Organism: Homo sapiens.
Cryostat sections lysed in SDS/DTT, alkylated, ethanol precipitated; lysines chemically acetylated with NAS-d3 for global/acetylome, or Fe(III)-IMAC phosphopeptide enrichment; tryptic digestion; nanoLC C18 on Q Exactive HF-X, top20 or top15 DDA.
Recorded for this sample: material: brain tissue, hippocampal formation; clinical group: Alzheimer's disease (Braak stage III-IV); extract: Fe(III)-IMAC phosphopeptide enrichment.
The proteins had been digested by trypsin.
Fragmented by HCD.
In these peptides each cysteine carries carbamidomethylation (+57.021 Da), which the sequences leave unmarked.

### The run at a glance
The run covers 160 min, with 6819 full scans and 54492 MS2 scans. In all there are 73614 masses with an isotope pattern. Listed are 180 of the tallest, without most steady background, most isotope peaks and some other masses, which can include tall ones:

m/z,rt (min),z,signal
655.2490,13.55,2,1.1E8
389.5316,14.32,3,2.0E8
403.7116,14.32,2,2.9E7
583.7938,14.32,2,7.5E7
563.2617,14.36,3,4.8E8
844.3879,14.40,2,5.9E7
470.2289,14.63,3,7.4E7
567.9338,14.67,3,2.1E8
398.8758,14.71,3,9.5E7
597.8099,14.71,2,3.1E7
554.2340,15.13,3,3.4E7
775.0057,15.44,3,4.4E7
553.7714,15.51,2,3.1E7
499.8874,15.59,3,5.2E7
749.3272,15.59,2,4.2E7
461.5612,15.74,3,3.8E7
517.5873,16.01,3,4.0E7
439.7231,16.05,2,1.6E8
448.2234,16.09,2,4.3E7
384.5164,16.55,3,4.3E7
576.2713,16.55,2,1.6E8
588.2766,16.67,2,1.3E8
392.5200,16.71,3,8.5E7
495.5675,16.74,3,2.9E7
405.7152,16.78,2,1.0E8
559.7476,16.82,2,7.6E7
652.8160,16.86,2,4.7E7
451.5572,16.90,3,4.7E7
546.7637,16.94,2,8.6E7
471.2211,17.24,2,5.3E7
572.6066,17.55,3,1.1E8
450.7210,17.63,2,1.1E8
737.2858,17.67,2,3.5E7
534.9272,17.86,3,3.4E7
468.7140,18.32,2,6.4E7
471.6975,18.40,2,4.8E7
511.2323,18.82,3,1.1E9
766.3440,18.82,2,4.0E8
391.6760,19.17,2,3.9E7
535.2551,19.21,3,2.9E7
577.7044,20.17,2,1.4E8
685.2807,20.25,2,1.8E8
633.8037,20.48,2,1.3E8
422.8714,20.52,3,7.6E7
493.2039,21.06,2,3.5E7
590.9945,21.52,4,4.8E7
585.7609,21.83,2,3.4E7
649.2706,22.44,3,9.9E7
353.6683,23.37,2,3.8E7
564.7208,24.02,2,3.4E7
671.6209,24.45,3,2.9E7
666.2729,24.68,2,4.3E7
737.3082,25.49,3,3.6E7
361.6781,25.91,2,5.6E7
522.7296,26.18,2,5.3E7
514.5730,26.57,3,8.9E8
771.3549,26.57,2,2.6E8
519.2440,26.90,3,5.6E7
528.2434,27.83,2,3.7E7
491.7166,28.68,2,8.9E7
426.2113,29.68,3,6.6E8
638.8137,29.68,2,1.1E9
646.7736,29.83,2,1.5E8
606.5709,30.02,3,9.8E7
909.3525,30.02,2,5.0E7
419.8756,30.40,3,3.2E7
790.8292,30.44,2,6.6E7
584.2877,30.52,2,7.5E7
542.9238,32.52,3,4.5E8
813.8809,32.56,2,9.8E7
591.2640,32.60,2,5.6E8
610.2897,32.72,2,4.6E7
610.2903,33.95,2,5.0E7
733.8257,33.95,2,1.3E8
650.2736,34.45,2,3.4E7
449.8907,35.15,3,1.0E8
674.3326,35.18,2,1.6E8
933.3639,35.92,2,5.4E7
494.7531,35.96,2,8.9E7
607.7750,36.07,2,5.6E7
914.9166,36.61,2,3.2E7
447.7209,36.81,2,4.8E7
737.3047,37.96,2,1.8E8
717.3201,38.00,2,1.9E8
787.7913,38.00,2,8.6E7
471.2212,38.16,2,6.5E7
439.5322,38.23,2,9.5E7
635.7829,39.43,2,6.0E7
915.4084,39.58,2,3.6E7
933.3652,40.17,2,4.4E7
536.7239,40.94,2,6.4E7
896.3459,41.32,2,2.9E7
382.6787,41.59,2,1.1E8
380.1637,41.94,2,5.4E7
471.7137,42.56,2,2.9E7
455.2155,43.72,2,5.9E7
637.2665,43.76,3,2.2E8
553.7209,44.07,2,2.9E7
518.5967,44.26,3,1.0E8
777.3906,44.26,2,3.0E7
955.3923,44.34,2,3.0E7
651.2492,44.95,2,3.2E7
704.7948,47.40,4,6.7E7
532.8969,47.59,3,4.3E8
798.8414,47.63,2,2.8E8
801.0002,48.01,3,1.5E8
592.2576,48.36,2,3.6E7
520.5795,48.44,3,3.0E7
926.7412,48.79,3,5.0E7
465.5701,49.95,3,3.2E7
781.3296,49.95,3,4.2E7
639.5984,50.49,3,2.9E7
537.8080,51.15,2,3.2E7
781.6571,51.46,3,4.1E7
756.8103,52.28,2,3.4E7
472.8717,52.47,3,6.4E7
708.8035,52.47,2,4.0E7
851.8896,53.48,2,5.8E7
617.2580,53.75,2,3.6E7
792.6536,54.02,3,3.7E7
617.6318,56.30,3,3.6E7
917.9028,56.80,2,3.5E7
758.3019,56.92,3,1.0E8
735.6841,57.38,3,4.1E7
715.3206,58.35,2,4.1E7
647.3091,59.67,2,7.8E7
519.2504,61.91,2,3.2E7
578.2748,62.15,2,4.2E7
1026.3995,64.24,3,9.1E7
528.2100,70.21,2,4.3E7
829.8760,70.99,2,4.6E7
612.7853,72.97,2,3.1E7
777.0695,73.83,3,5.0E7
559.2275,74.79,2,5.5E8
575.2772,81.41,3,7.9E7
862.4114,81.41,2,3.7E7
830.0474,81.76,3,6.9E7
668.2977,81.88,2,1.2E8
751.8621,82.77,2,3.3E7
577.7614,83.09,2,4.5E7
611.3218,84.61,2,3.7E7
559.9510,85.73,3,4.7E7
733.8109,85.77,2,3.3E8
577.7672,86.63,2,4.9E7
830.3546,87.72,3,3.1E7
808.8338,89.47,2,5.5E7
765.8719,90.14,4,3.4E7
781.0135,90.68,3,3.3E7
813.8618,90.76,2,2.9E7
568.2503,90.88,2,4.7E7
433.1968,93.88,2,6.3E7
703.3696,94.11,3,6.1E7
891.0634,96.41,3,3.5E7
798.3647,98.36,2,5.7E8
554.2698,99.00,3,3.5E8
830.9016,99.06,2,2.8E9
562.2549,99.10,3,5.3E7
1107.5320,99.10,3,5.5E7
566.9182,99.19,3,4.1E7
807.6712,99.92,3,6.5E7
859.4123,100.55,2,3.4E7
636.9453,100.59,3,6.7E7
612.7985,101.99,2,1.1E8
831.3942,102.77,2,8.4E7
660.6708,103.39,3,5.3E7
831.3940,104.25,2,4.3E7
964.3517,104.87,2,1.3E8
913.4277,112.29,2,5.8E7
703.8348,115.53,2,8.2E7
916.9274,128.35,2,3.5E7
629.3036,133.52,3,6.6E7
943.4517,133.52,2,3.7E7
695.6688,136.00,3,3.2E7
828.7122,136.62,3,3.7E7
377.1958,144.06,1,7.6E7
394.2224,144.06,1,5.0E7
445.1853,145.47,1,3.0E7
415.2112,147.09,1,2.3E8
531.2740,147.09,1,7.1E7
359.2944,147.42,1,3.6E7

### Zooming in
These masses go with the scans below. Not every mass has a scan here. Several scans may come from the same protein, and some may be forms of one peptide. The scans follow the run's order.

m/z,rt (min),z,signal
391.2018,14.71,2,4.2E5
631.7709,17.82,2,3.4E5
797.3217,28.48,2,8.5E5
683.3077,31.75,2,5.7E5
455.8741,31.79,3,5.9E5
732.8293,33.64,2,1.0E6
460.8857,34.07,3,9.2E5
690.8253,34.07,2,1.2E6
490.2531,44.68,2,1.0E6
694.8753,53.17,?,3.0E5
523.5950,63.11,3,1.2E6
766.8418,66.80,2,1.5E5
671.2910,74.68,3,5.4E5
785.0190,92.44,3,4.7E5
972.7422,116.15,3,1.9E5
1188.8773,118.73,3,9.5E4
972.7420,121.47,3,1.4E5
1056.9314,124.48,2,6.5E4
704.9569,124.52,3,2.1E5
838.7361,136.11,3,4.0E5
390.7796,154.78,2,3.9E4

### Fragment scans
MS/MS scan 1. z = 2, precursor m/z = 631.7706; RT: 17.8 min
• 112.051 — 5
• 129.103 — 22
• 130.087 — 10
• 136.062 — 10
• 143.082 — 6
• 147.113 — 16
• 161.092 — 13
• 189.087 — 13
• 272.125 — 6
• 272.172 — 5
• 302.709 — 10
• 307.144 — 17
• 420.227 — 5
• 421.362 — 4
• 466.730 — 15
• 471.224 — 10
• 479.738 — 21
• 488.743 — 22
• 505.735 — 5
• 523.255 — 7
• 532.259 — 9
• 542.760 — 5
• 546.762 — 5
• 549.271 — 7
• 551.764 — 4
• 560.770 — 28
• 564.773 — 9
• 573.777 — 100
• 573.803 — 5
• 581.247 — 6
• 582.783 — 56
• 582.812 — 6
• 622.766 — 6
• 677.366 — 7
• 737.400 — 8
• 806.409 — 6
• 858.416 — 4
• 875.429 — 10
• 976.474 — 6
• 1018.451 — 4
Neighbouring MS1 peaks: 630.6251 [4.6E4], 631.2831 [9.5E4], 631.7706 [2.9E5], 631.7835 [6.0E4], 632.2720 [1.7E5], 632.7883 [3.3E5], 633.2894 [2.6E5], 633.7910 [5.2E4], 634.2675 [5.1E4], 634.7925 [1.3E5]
Explained peaks: y1 at 147.113 | y2 at 307.144 | y3 at 420.227 | y4 at 549.271 | y5 at 677.366 | y6 at 806.409 | y9++ at 581.247 | b2 at 189.087 | y1-H2O at 129.103 | y1-NH3 at 130.087 | y7-H3PO4 at 875.429 | y8-H3PO4 at 976.474 | y8-H3PO4++ at 488.743 | y9-H3PO4++ at 532.259 | b3-H2O at 272.125 | b8-H3PO4 at 858.416 | b9-H3PO4 at 1018.451 | a2 at 161.092 | precursor-H3PO4++ at 582.783 | precursor-H2O++ at 622.766
Peptide: TSTS(+79.97)EKELCK
Reliability: 70%
Not ruled out: TST(+79.97)SEKELCK - 25%
Same sequence; the site is what is uncertain.
From: Ankyrin-3 (ANK3, Q12955)

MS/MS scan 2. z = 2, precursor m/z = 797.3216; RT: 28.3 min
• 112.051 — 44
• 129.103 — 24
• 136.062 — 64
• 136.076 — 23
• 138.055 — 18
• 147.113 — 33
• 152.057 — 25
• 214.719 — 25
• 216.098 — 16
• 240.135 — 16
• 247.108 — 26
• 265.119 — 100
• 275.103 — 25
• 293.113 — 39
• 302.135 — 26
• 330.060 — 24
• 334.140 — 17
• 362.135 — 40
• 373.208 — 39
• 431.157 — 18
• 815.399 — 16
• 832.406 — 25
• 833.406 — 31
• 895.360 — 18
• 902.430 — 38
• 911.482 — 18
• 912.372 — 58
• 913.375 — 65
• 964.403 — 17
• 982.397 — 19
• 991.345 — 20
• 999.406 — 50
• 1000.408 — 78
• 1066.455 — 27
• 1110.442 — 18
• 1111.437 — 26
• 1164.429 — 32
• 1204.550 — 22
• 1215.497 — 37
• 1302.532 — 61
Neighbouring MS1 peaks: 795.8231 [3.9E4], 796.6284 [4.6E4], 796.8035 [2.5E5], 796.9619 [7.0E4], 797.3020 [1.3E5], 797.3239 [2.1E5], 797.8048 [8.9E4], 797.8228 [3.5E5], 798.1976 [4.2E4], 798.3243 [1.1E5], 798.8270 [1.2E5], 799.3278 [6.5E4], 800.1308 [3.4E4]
Explained peaks: y1 at 147.113 | y3 at 373.208 | y8 at 912.372 | y9 at 999.406 | b2 at 293.113 | y1-H2O at 129.103 | y10-NH3 at 1110.442 | b2-H2O at 275.103 | b3-H2O at 362.135 | a2 at 265.119 | immonium Y at 136.076 | y8 iso1 at 913.375
Peptide: EYSSQSPTSSS(+79.97)PEK
Reliability: 50%
Not ruled out: EYSSQSPTS(+79.97)SSPEK - 15%; EYSSQSPTSS(+79.97)SPEK - 10%; EYSSQS(+79.97)PTSSSPEK - 10%
Same sequence; the site is what is uncertain.
From: Ankyrin-3 (ANK3, Q12955)

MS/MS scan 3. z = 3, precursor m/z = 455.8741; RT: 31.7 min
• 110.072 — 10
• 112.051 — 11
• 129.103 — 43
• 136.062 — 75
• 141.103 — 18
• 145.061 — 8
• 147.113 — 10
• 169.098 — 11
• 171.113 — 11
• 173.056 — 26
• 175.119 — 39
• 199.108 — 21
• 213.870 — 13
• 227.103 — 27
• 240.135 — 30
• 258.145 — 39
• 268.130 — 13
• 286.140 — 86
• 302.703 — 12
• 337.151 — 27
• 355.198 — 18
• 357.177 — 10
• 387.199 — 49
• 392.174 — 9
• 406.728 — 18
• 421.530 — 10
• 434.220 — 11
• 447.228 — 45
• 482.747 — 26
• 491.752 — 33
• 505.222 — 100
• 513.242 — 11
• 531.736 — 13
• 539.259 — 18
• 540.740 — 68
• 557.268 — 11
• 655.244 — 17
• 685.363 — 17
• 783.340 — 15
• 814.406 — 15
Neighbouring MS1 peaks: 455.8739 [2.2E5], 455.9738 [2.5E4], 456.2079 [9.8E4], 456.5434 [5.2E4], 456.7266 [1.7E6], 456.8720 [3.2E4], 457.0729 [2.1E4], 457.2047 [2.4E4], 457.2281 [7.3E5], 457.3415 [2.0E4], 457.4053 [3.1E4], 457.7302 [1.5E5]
Explained peaks: y1 at 175.119 | y3 at 387.199 | y5 at 655.244 | y6 at 783.340 | y6++ at 392.174 | y8++ at 505.222 | y9++ at 540.740 | b2 at 173.056 | b3 at 286.140 | b4 at 357.177 | y5-H3PO4 at 557.268 | y6-H3PO4 at 685.363 | y7-H3PO4 at 814.406 | y9-H3PO4++ at 491.752 | y9-H2O++ at 531.736 | b3-H2O at 268.130 | a2 at 145.061 | a3 at 258.145 | internal-AP-CO at 141.103 | internal-AP at 169.098 | internal-GL at 171.113 | internal-PE-CO at 199.108 | internal-PE at 227.103 | internal-PEK at 355.198
Peptide: DGLAPEKTS(+79.97)PDR
Reliability: 90%
Not ruled out: DGLAPEKT(+79.97)SPDR - 10%
Same sequence; the site is what is uncertain.
From: Arginine/serine-rich coiled-coil protein 2 (RSRC2, Q7L4I2)

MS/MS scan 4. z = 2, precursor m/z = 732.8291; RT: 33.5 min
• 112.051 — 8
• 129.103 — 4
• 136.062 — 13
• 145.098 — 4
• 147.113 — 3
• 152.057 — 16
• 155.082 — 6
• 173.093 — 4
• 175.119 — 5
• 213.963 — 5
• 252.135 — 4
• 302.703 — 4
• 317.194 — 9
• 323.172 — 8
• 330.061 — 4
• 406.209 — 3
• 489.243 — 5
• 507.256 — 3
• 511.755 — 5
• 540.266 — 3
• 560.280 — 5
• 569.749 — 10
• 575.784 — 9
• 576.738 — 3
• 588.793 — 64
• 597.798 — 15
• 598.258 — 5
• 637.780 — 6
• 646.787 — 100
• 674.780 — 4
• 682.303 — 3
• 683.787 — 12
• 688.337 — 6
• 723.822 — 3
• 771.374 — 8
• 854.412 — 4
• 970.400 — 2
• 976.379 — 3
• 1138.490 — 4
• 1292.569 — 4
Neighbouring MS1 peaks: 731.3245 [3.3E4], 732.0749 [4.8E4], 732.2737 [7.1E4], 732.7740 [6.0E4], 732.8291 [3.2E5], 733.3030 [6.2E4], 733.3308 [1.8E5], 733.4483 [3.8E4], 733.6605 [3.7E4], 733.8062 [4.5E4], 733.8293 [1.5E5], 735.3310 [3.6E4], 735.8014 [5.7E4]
Explained peaks: y1 at 175.119 | y3 at 317.194 | y5 at 489.243 | y6 at 560.280 | y7 at 688.337 | y9 at 970.400 | y11 at 1138.490 | y11++ at 569.749 | y12++ at 598.258 | y13 at 1292.569 | y13++ at 646.787 | y14++ at 682.303 | b2 at 173.093 | y8-H3PO4 at 771.374 | y13-H3PO4++ at 597.798 | y13-H2O++ at 637.780 | b2-H2O at 155.082 | b3-H2O at 252.135 | b5-H2O at 406.209 | a2 at 145.098 | precursor-H2O++ at 723.822 | internal-APGP at 323.172
Peptide: TAPGPATT(+79.97)QAGDAAR
Reliability: 85%
Not ruled out: TAPGPAT(+79.97)TQAGDAAR - 15%
Same sequence; the site is what is uncertain.
From: Synaptogyrin-3 (SYNGR3, O43761)

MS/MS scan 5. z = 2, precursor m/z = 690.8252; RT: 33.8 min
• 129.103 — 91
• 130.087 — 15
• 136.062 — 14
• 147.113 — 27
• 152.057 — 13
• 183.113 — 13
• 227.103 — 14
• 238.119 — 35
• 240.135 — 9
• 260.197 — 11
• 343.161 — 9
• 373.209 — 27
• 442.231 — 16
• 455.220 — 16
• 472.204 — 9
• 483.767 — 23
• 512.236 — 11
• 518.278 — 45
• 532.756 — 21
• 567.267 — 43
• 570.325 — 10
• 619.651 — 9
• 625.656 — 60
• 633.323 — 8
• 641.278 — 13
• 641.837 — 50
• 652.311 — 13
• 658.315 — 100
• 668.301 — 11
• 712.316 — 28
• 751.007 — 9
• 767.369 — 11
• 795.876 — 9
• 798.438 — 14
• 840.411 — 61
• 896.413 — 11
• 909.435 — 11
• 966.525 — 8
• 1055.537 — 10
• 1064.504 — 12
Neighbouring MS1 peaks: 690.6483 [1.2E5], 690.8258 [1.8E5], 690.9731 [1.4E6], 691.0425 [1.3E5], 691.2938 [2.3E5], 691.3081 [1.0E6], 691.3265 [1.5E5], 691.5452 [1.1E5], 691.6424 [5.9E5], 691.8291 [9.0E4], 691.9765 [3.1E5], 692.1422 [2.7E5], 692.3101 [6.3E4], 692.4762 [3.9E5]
Explained peaks: y1 at 147.113 | y5 at 668.301 | b3 at 343.161 | b4 at 472.204 | y1-H2O at 129.103 | y1-NH3 at 130.087 | y5-H3PO4 at 570.325 | y9-H3PO4 at 1055.537 | precursor-H3PO4++ at 641.837
Peptide: LNDELQS(+79.97)PEKK
Reliability: 99%
From: Ankyrin-3 (ANK3, Q12955)

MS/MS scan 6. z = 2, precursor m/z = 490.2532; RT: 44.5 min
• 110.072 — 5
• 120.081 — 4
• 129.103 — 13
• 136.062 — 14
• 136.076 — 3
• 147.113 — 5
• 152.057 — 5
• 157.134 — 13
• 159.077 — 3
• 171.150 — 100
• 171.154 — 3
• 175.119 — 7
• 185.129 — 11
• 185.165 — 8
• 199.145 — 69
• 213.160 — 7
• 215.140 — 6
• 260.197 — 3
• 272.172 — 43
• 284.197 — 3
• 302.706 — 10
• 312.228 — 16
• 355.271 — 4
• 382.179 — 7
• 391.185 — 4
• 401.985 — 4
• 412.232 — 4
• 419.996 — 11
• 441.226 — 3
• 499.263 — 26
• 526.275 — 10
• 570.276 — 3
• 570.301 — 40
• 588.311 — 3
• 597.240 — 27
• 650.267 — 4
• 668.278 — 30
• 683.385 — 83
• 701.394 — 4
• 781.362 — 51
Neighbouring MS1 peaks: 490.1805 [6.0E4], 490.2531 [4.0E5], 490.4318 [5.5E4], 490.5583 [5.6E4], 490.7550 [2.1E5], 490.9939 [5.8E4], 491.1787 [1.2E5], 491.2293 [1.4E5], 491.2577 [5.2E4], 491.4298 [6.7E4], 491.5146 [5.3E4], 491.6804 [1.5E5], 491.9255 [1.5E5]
Explained peaks: y1 at 175.119 | y2 at 272.172 | y5 at 597.240 | y6 at 668.278 | y7 at 781.362 | y7++ at 391.185 | b2 at 199.145 | b3 at 312.228 | y4-H3PO4 at 412.232 | y5-H3PO4 at 499.263 | y6-H3PO4 at 570.301 | y6-H2O at 650.267 | y7-H3PO4 at 683.385 | y7-H2O++ at 382.179 | a2 at 171.150 | internal-LA-CO at 157.134 | internal-AS at 159.077 | internal-LA at 185.129 | internal-VL-CO at 185.165 | internal-VL at 213.160 | internal-VLA at 284.197
Peptide: VVLASAS(+79.97)PR
Reliability: 98%
From: Probable bifunctional dTTP/UTP pyrophosphatase/methyltransferase protein (ASMTL, O95671)

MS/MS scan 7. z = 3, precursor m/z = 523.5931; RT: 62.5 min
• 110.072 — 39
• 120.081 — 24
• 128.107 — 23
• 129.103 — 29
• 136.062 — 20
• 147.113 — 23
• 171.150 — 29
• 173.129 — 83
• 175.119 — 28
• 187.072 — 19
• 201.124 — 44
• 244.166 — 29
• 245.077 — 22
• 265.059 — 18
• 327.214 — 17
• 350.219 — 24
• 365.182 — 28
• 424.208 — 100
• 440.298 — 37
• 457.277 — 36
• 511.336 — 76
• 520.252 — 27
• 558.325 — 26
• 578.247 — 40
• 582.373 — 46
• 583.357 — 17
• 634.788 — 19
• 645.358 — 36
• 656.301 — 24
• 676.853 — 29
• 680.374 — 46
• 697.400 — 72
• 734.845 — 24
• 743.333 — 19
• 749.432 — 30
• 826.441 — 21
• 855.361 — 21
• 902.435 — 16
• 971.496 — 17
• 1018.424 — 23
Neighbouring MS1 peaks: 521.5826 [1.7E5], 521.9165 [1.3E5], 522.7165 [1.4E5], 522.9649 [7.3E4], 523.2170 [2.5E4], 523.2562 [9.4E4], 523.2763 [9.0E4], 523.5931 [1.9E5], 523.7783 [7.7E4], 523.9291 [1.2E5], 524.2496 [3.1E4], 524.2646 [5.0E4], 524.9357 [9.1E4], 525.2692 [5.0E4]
Explained peaks: y1 at 147.113 | y2 at 244.166 | y8 at 855.361 | y9 at 1018.424 | y10++ at 578.247 | y11++ at 634.788 | y13++ at 734.845 | b2 at 201.124 | b9 at 971.496 | y1-H2O at 129.103 | a2 at 173.129 | internal-VLH at 350.219 | immonium H at 110.072
Peptide: VTVLHYSGNVSS(+79.97)PK selected as M+1
Reliability: 65%
Not ruled out: VTVLHYSGNVS(+79.97)SPK selected as M+1 - 15%; VTVLHY(+79.97)SGNVSSPK selected as M+1 - 5%
Same sequence; the site is what is uncertain.
From: Ankyrin-3 (ANK3, Q12955)

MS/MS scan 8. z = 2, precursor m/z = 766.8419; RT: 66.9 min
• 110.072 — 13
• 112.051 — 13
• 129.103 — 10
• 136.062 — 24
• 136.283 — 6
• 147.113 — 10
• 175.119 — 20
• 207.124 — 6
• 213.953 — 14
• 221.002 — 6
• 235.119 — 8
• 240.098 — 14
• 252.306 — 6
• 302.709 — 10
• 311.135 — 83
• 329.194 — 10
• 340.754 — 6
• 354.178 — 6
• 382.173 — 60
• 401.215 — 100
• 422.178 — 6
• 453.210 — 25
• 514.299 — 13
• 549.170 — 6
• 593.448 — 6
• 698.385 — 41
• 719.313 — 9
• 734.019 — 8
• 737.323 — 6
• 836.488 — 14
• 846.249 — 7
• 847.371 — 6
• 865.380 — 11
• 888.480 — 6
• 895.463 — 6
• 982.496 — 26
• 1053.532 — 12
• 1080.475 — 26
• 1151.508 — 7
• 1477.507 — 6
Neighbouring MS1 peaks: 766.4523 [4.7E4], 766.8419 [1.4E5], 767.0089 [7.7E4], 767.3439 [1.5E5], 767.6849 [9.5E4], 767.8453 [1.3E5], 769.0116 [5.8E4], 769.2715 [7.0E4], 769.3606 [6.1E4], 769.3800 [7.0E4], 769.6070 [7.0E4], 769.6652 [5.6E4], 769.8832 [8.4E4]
Explained peaks: y1 at 175.119 | y3 at 401.215 | y4 at 514.299 | y6 at 698.385 | y7 at 865.380 | y9 at 1080.475 | y10 at 1151.508 | b2 at 240.098 | b3 at 311.135 | b4 at 382.173 | b5 at 453.210 | y7-H2O at 847.371 | y8-H3PO4 at 895.463 | y9-H3PO4 at 982.496 | y10-H3PO4 at 1053.532 | b8-H3PO4 at 737.323 | a4 at 354.178
Peptide: (-17.03)-QQAAASQS(+79.97)PSLPER
Reliability: 99%
From: Ankyrin-3 (ANK3, Q12955)

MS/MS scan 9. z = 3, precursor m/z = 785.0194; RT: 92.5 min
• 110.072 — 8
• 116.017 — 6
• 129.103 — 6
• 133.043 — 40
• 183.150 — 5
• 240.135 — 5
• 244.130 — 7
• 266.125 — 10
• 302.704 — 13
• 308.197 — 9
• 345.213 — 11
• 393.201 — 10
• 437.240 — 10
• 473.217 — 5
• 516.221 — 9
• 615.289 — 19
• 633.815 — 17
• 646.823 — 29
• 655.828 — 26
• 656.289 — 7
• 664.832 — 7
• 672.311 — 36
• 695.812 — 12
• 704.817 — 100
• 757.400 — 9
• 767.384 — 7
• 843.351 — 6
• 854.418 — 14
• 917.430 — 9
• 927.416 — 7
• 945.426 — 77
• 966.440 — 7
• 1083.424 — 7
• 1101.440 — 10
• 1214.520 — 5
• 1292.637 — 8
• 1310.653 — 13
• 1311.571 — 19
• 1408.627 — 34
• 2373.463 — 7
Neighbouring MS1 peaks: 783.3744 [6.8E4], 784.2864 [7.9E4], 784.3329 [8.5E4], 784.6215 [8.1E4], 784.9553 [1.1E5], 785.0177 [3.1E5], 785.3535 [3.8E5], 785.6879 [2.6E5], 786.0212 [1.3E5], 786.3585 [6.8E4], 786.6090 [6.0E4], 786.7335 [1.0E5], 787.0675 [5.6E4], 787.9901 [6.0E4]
Explained peaks: y3 at 345.213 | y7 at 843.351 | y9 at 1101.440 | y10 at 1214.520 | y11 at 1311.571 | y11++ at 656.289 | y12 at 1408.627 | y12++ at 704.817 | b2 at 266.125 | b4 at 516.221 | b5 at 615.289 | b6 at 672.311 | b7++ at 393.201 | b8 at 945.426 | b8++ at 473.217 | y1-H2O at 129.103 | y9-H2O at 1083.424 | y12-H3PO4 at 1310.653 | y12-H3PO4++ at 655.828 | y12-H2O++ at 695.812 | b7-H2O at 767.384 | b8-H2O at 927.416 | a8 at 917.430 | internal-PPL at 308.197 | internal-PPLE at 437.240 | immonium H at 110.072 | immonium C(cam) at 133.043
Peptide: HQSYVGLCPPLEETETS(+79.97)PTK
Reliability: 75%
Not ruled out: HQSYVGLCPPLEETET(+79.97)SPTK - 15%; HQSYVGLCPPLEET(+79.97)ETSPTK - 10%
Same sequence; the site is what is uncertain.
From: Ankyrin-3 (ANK3, Q12955)

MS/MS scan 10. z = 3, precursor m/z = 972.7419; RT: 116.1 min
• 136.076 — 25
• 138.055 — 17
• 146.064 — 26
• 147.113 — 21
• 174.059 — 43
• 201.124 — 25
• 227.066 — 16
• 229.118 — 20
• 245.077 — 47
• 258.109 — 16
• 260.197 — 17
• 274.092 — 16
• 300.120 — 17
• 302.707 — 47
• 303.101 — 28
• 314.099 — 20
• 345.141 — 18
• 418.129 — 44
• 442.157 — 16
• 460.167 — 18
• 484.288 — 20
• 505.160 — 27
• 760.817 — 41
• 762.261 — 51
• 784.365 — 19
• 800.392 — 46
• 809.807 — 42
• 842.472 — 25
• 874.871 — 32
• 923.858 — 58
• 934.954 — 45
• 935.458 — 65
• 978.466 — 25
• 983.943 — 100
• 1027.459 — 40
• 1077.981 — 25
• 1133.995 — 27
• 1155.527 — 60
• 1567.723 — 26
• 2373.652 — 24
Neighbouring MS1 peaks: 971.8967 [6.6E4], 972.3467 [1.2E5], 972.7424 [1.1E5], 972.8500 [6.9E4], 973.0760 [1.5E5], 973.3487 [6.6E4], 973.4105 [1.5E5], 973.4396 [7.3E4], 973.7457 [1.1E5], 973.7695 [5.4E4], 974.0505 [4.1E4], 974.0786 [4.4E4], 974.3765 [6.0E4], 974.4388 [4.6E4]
Explained peaks: y1 at 147.113 | y4 at 484.288 | y8 at 842.472 | y18++ at 983.943 | y19++ at 1027.459 | y20++ at 1077.981 | b1 at 174.059 | b2 at 303.101 | b3 at 418.129 | b4 at 505.160 | b6 at 762.261 | y18-H3PO4++ at 934.954 | y19-H3PO4++ at 978.466 | y21-NH3++ at 1133.995 | a1 at 146.064 | internal-LS at 201.124 | internal-ED-H2O at 227.066 | internal-ED at 245.077 | internal-QE at 258.109 | internal-SQE at 345.141 | internal-EDSQ at 460.167 | y18-H3PO4++ iso1 at 935.458
Peptide: (+42.01)-MEDSQETSPSSNNSS(+79.97)EELSSALHLSK
Reliability: 35%
Not ruled out: (+42.01)-MEDSQETSPSSNNS(+79.97)SEELSSALHLSK - 25%; (+42.01)-MEDSQETSPSS(+79.97)NNSSEELSSALHLSK - 15%; (+42.01)-MEDSQETSPS(+79.97)SNNSSEELSSALHLSK - 10%
Same sequence; the site is what is uncertain.
From: N-terminal EF-hand calcium-binding protein 1 (NECAB1, Q8N987)

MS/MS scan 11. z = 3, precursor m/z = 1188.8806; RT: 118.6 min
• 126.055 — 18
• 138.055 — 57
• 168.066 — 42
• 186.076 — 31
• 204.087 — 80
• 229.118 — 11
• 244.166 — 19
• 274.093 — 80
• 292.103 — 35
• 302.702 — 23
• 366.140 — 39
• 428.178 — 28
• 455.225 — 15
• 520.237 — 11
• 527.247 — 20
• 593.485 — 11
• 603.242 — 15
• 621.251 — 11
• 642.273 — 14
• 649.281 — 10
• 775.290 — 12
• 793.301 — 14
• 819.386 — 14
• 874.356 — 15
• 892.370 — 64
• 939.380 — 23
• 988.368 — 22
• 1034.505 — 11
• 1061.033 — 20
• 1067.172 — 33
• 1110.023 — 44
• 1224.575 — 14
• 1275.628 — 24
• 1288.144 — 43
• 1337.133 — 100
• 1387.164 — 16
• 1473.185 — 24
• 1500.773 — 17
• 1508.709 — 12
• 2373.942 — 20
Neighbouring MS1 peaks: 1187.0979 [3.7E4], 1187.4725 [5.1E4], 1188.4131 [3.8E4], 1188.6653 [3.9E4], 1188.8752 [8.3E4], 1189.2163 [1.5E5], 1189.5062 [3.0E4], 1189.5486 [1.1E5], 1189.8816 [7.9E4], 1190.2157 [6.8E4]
Explained peaks: y2 at 244.166 | y11 at 1275.628 | y13 at 1500.773 | y19++ at 1110.023 | y21++ at 1224.575 | y23++ at 1337.133 | y29+++ at 1067.172 | b6 at 621.251 | b8 at 793.301 | b9 at 892.370 | y19-H3PO4++ at 1061.033 | y23-H3PO4++ at 1288.144 | b6-H2O at 603.242 | b8-H2O at 775.290 | b9-H2O at 874.356 | internal-PSAGD at 428.178 | internal-PQTQ at 455.225 | internal-PSAGDV at 527.247
Peptide: SYDPSAGDVPQTQPEEPVS(+79.97)PKPSPTFMELEPK
Reliability: 90%
From: Ankyrin-3 (ANK3, Q12955)

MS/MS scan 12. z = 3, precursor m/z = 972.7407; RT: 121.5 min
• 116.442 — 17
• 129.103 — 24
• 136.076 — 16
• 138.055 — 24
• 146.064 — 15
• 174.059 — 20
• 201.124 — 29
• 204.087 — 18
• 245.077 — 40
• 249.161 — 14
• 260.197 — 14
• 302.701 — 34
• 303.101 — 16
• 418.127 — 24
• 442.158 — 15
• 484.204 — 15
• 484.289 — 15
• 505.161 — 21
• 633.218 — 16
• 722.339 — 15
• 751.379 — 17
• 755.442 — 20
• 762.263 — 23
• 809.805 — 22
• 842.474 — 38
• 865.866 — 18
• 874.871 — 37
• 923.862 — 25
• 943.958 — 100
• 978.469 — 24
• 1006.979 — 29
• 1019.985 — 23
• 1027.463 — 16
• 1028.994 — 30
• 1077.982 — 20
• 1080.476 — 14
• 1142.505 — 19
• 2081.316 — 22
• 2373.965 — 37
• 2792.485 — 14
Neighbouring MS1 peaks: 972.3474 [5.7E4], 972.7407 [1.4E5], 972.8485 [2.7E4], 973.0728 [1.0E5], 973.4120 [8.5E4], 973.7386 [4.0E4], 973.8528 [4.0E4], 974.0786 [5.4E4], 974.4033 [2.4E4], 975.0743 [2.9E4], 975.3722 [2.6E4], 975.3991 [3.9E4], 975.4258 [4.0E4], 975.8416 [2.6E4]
Explained peaks: y4 at 484.289 | y7 at 755.442 | y8 at 842.474 | y14++ at 751.379 | y18++ at 943.958 | y19++ at 1027.463 | y20++ at 1077.982 | y21++ at 1142.505 | b1 at 174.059 | b2 at 303.101 | b3 at 418.127 | b4 at 505.161 | b5 at 633.218 | b6 at 762.263 | y1-H2O at 129.103 | y19-H3PO4++ at 978.469 | y20-H3PO4++ at 1028.994 | a1 at 146.064 | internal-LS at 201.124 | internal-ED at 245.077
Peptide: (+42.01)-MEDSQETS(+79.97)PSSNNSSEELSSALHLSK
Reliability: 90%
From: N-terminal EF-hand calcium-binding protein 1 (NECAB1, Q8N987)

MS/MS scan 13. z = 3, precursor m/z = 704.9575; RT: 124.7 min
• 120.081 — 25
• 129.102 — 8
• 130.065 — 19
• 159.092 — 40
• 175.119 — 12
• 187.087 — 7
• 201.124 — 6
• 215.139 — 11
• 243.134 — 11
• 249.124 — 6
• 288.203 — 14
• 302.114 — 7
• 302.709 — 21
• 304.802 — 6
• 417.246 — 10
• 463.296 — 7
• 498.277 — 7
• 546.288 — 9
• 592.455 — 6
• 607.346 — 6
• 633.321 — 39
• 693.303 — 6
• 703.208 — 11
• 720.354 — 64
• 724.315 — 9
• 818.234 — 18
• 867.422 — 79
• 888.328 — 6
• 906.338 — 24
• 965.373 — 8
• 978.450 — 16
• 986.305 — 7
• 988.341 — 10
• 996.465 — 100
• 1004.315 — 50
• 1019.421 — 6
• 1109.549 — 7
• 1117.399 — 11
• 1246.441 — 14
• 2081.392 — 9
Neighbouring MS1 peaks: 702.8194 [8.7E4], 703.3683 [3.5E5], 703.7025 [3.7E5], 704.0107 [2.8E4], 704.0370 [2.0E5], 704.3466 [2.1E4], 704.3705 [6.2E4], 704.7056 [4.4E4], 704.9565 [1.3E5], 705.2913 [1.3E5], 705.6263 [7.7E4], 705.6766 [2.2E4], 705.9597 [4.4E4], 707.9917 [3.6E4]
Explained peaks: y1 at 175.119 | y2 at 288.203 | y3 at 417.246 | y4 at 546.288 | y5 at 633.321 | y6 at 720.354 | y7 at 867.422 | y8 at 996.465 | y9 at 1109.549 | b6 at 703.208 | b7 at 818.234 | b8 at 1004.315 | b9 at 1117.399 | b10 at 1246.441 | y8-H2O at 978.450 | b8-H3PO4 at 906.338 | b8-H2O at 986.305 | b9-H3PO4 at 1019.421 | internal-IE-CO at 215.139 | internal-IE at 243.134 | internal-DW at 302.114 | immonium F at 120.081 | immonium W at 159.092
Peptide: GHS(+79.97)PEDDWIEFSSEEIR
Reliability: 99%
From: Ankyrin-3 (ANK3, Q12955)

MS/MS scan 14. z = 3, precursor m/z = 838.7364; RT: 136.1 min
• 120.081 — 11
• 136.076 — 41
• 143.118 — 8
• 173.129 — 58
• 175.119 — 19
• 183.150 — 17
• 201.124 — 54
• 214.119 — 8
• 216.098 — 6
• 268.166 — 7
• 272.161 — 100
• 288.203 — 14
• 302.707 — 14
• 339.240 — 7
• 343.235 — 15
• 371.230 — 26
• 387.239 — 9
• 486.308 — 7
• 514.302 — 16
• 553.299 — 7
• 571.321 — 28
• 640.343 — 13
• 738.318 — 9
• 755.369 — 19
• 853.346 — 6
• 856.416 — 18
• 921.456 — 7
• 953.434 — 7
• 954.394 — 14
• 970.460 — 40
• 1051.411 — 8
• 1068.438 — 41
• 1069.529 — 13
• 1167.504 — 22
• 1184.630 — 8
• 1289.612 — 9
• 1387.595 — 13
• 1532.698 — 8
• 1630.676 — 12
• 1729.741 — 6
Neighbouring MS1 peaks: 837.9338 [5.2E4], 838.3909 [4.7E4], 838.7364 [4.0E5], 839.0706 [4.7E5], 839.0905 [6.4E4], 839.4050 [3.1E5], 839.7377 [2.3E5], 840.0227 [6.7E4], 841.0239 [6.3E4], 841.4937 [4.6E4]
Explained peaks: y1 at 175.119 | y2 at 288.203 | y4 at 514.302 | y5 at 571.321 | y6 at 738.318 | y7 at 853.346 | y8 at 954.394 | y9 at 1068.438 | y10 at 1167.504 | y12 at 1387.595 | y14 at 1630.676 | y15 at 1729.741 | b2 at 201.124 | b3 at 272.161 | b4 at 371.230 | b12 at 1184.630 | y6-H3PO4 at 640.343 | y7-H3PO4 at 755.369 | y8-H3PO4 at 856.416 | y9-NH3 at 1051.411 | y10-H3PO4 at 1069.529 | y12-H3PO4 at 1289.612 | y14-H3PO4 at 1532.698 | y17-H3PO4++ at 921.456 | a2 at 173.129 | a4 at 343.235 | internal-VN at 214.119 | internal-NT at 216.098 | internal-GPI at 268.166 | internal-PIVNE at 553.299 | immonium F at 120.081 | immonium Y at 136.076
Peptide: SIAVFGPIVNEGYVNTDS(+79.97)GPELR
Reliability: 99%
From: Synaptogyrin-3 (SYNGR3, O43761)

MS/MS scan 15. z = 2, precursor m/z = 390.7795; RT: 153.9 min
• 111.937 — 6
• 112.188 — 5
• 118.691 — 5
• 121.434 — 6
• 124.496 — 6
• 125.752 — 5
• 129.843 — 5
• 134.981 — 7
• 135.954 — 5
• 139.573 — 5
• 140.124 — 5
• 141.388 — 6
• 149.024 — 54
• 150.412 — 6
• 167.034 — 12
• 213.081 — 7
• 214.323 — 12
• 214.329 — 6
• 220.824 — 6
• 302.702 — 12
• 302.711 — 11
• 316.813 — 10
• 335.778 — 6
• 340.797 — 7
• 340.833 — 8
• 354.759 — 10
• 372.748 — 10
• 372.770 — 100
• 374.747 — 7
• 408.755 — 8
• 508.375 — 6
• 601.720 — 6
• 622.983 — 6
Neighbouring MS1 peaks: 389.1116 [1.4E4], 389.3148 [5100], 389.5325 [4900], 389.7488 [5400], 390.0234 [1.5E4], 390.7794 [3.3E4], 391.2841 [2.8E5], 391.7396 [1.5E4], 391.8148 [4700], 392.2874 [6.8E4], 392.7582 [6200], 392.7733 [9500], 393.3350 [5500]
Explained peaks: nothing assigned
Peptide: no reliable match

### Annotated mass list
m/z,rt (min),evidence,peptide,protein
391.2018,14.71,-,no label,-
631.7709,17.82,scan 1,TSTS(+79.97)EKELCK (site uncertain),ANK3
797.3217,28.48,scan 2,EYSSQSPTSSS(+79.97)PEK (site uncertain),ANK3
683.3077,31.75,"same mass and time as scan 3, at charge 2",DGLAPEKTS(+79.97)PDR (site uncertain),RSRC2
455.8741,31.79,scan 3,DGLAPEKTS(+79.97)PDR (site uncertain),RSRC2
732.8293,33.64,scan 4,TAPGPATT(+79.97)QAGDAAR (site uncertain),SYNGR3
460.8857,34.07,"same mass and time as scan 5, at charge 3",LNDELQS(+79.97)PEKK,ANK3
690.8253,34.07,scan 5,LNDELQS(+79.97)PEKK,ANK3
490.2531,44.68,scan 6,VVLASAS(+79.97)PR,ASMTL
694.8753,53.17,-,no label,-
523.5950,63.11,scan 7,VTVLHYSGNVSS(+79.97)PK selected as M+1 (site uncertain),ANK3
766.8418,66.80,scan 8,(-17.03)-QQAAASQS(+79.97)PSLPER,ANK3
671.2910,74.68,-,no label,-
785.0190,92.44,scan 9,HQSYVGLCPPLEETETS(+79.97)PTK (site uncertain),ANK3
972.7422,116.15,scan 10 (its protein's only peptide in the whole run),(+42.01)-MEDSQETSPSSNNSS(+79.97)EELSSALHLSK (site uncertain),NECAB1 (rests on one peptide)
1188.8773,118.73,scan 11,SYDPSAGDVPQTQPEEPVS(+79.97)PKPSPTFMELEPK,ANK3
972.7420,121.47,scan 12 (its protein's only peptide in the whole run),(+42.01)-MEDSQETS(+79.97)PSSNNSSEELSSALHLSK,NECAB1 (rests on one peptide)
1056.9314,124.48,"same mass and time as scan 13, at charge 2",GHS(+79.97)PEDDWIEFSSEEIR,ANK3
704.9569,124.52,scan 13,GHS(+79.97)PEDDWIEFSSEEIR,ANK3
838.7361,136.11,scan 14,SIAVFGPIVNEGYVNTDS(+79.97)GPELR,SYNGR3
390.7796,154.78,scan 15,no label,-

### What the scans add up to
- Scans 1, 2, 5, 7, 8, 9, 11 and 13: 8 peptides of Ankyrin-3 (ANK3, Q12955). These scans cover residues 1982-1998, 2002-2015, 2088-2097, 2175-2206, 2539-2552, 2602-2612, 2620-2633 and 3028-3047 of its 4377 residues.
- Scans 4 and 14: 2 peptides of Synaptogyrin-3 (SYNGR3, O43761). These scans cover residues 36-58 and 133-147 of its 229 residues.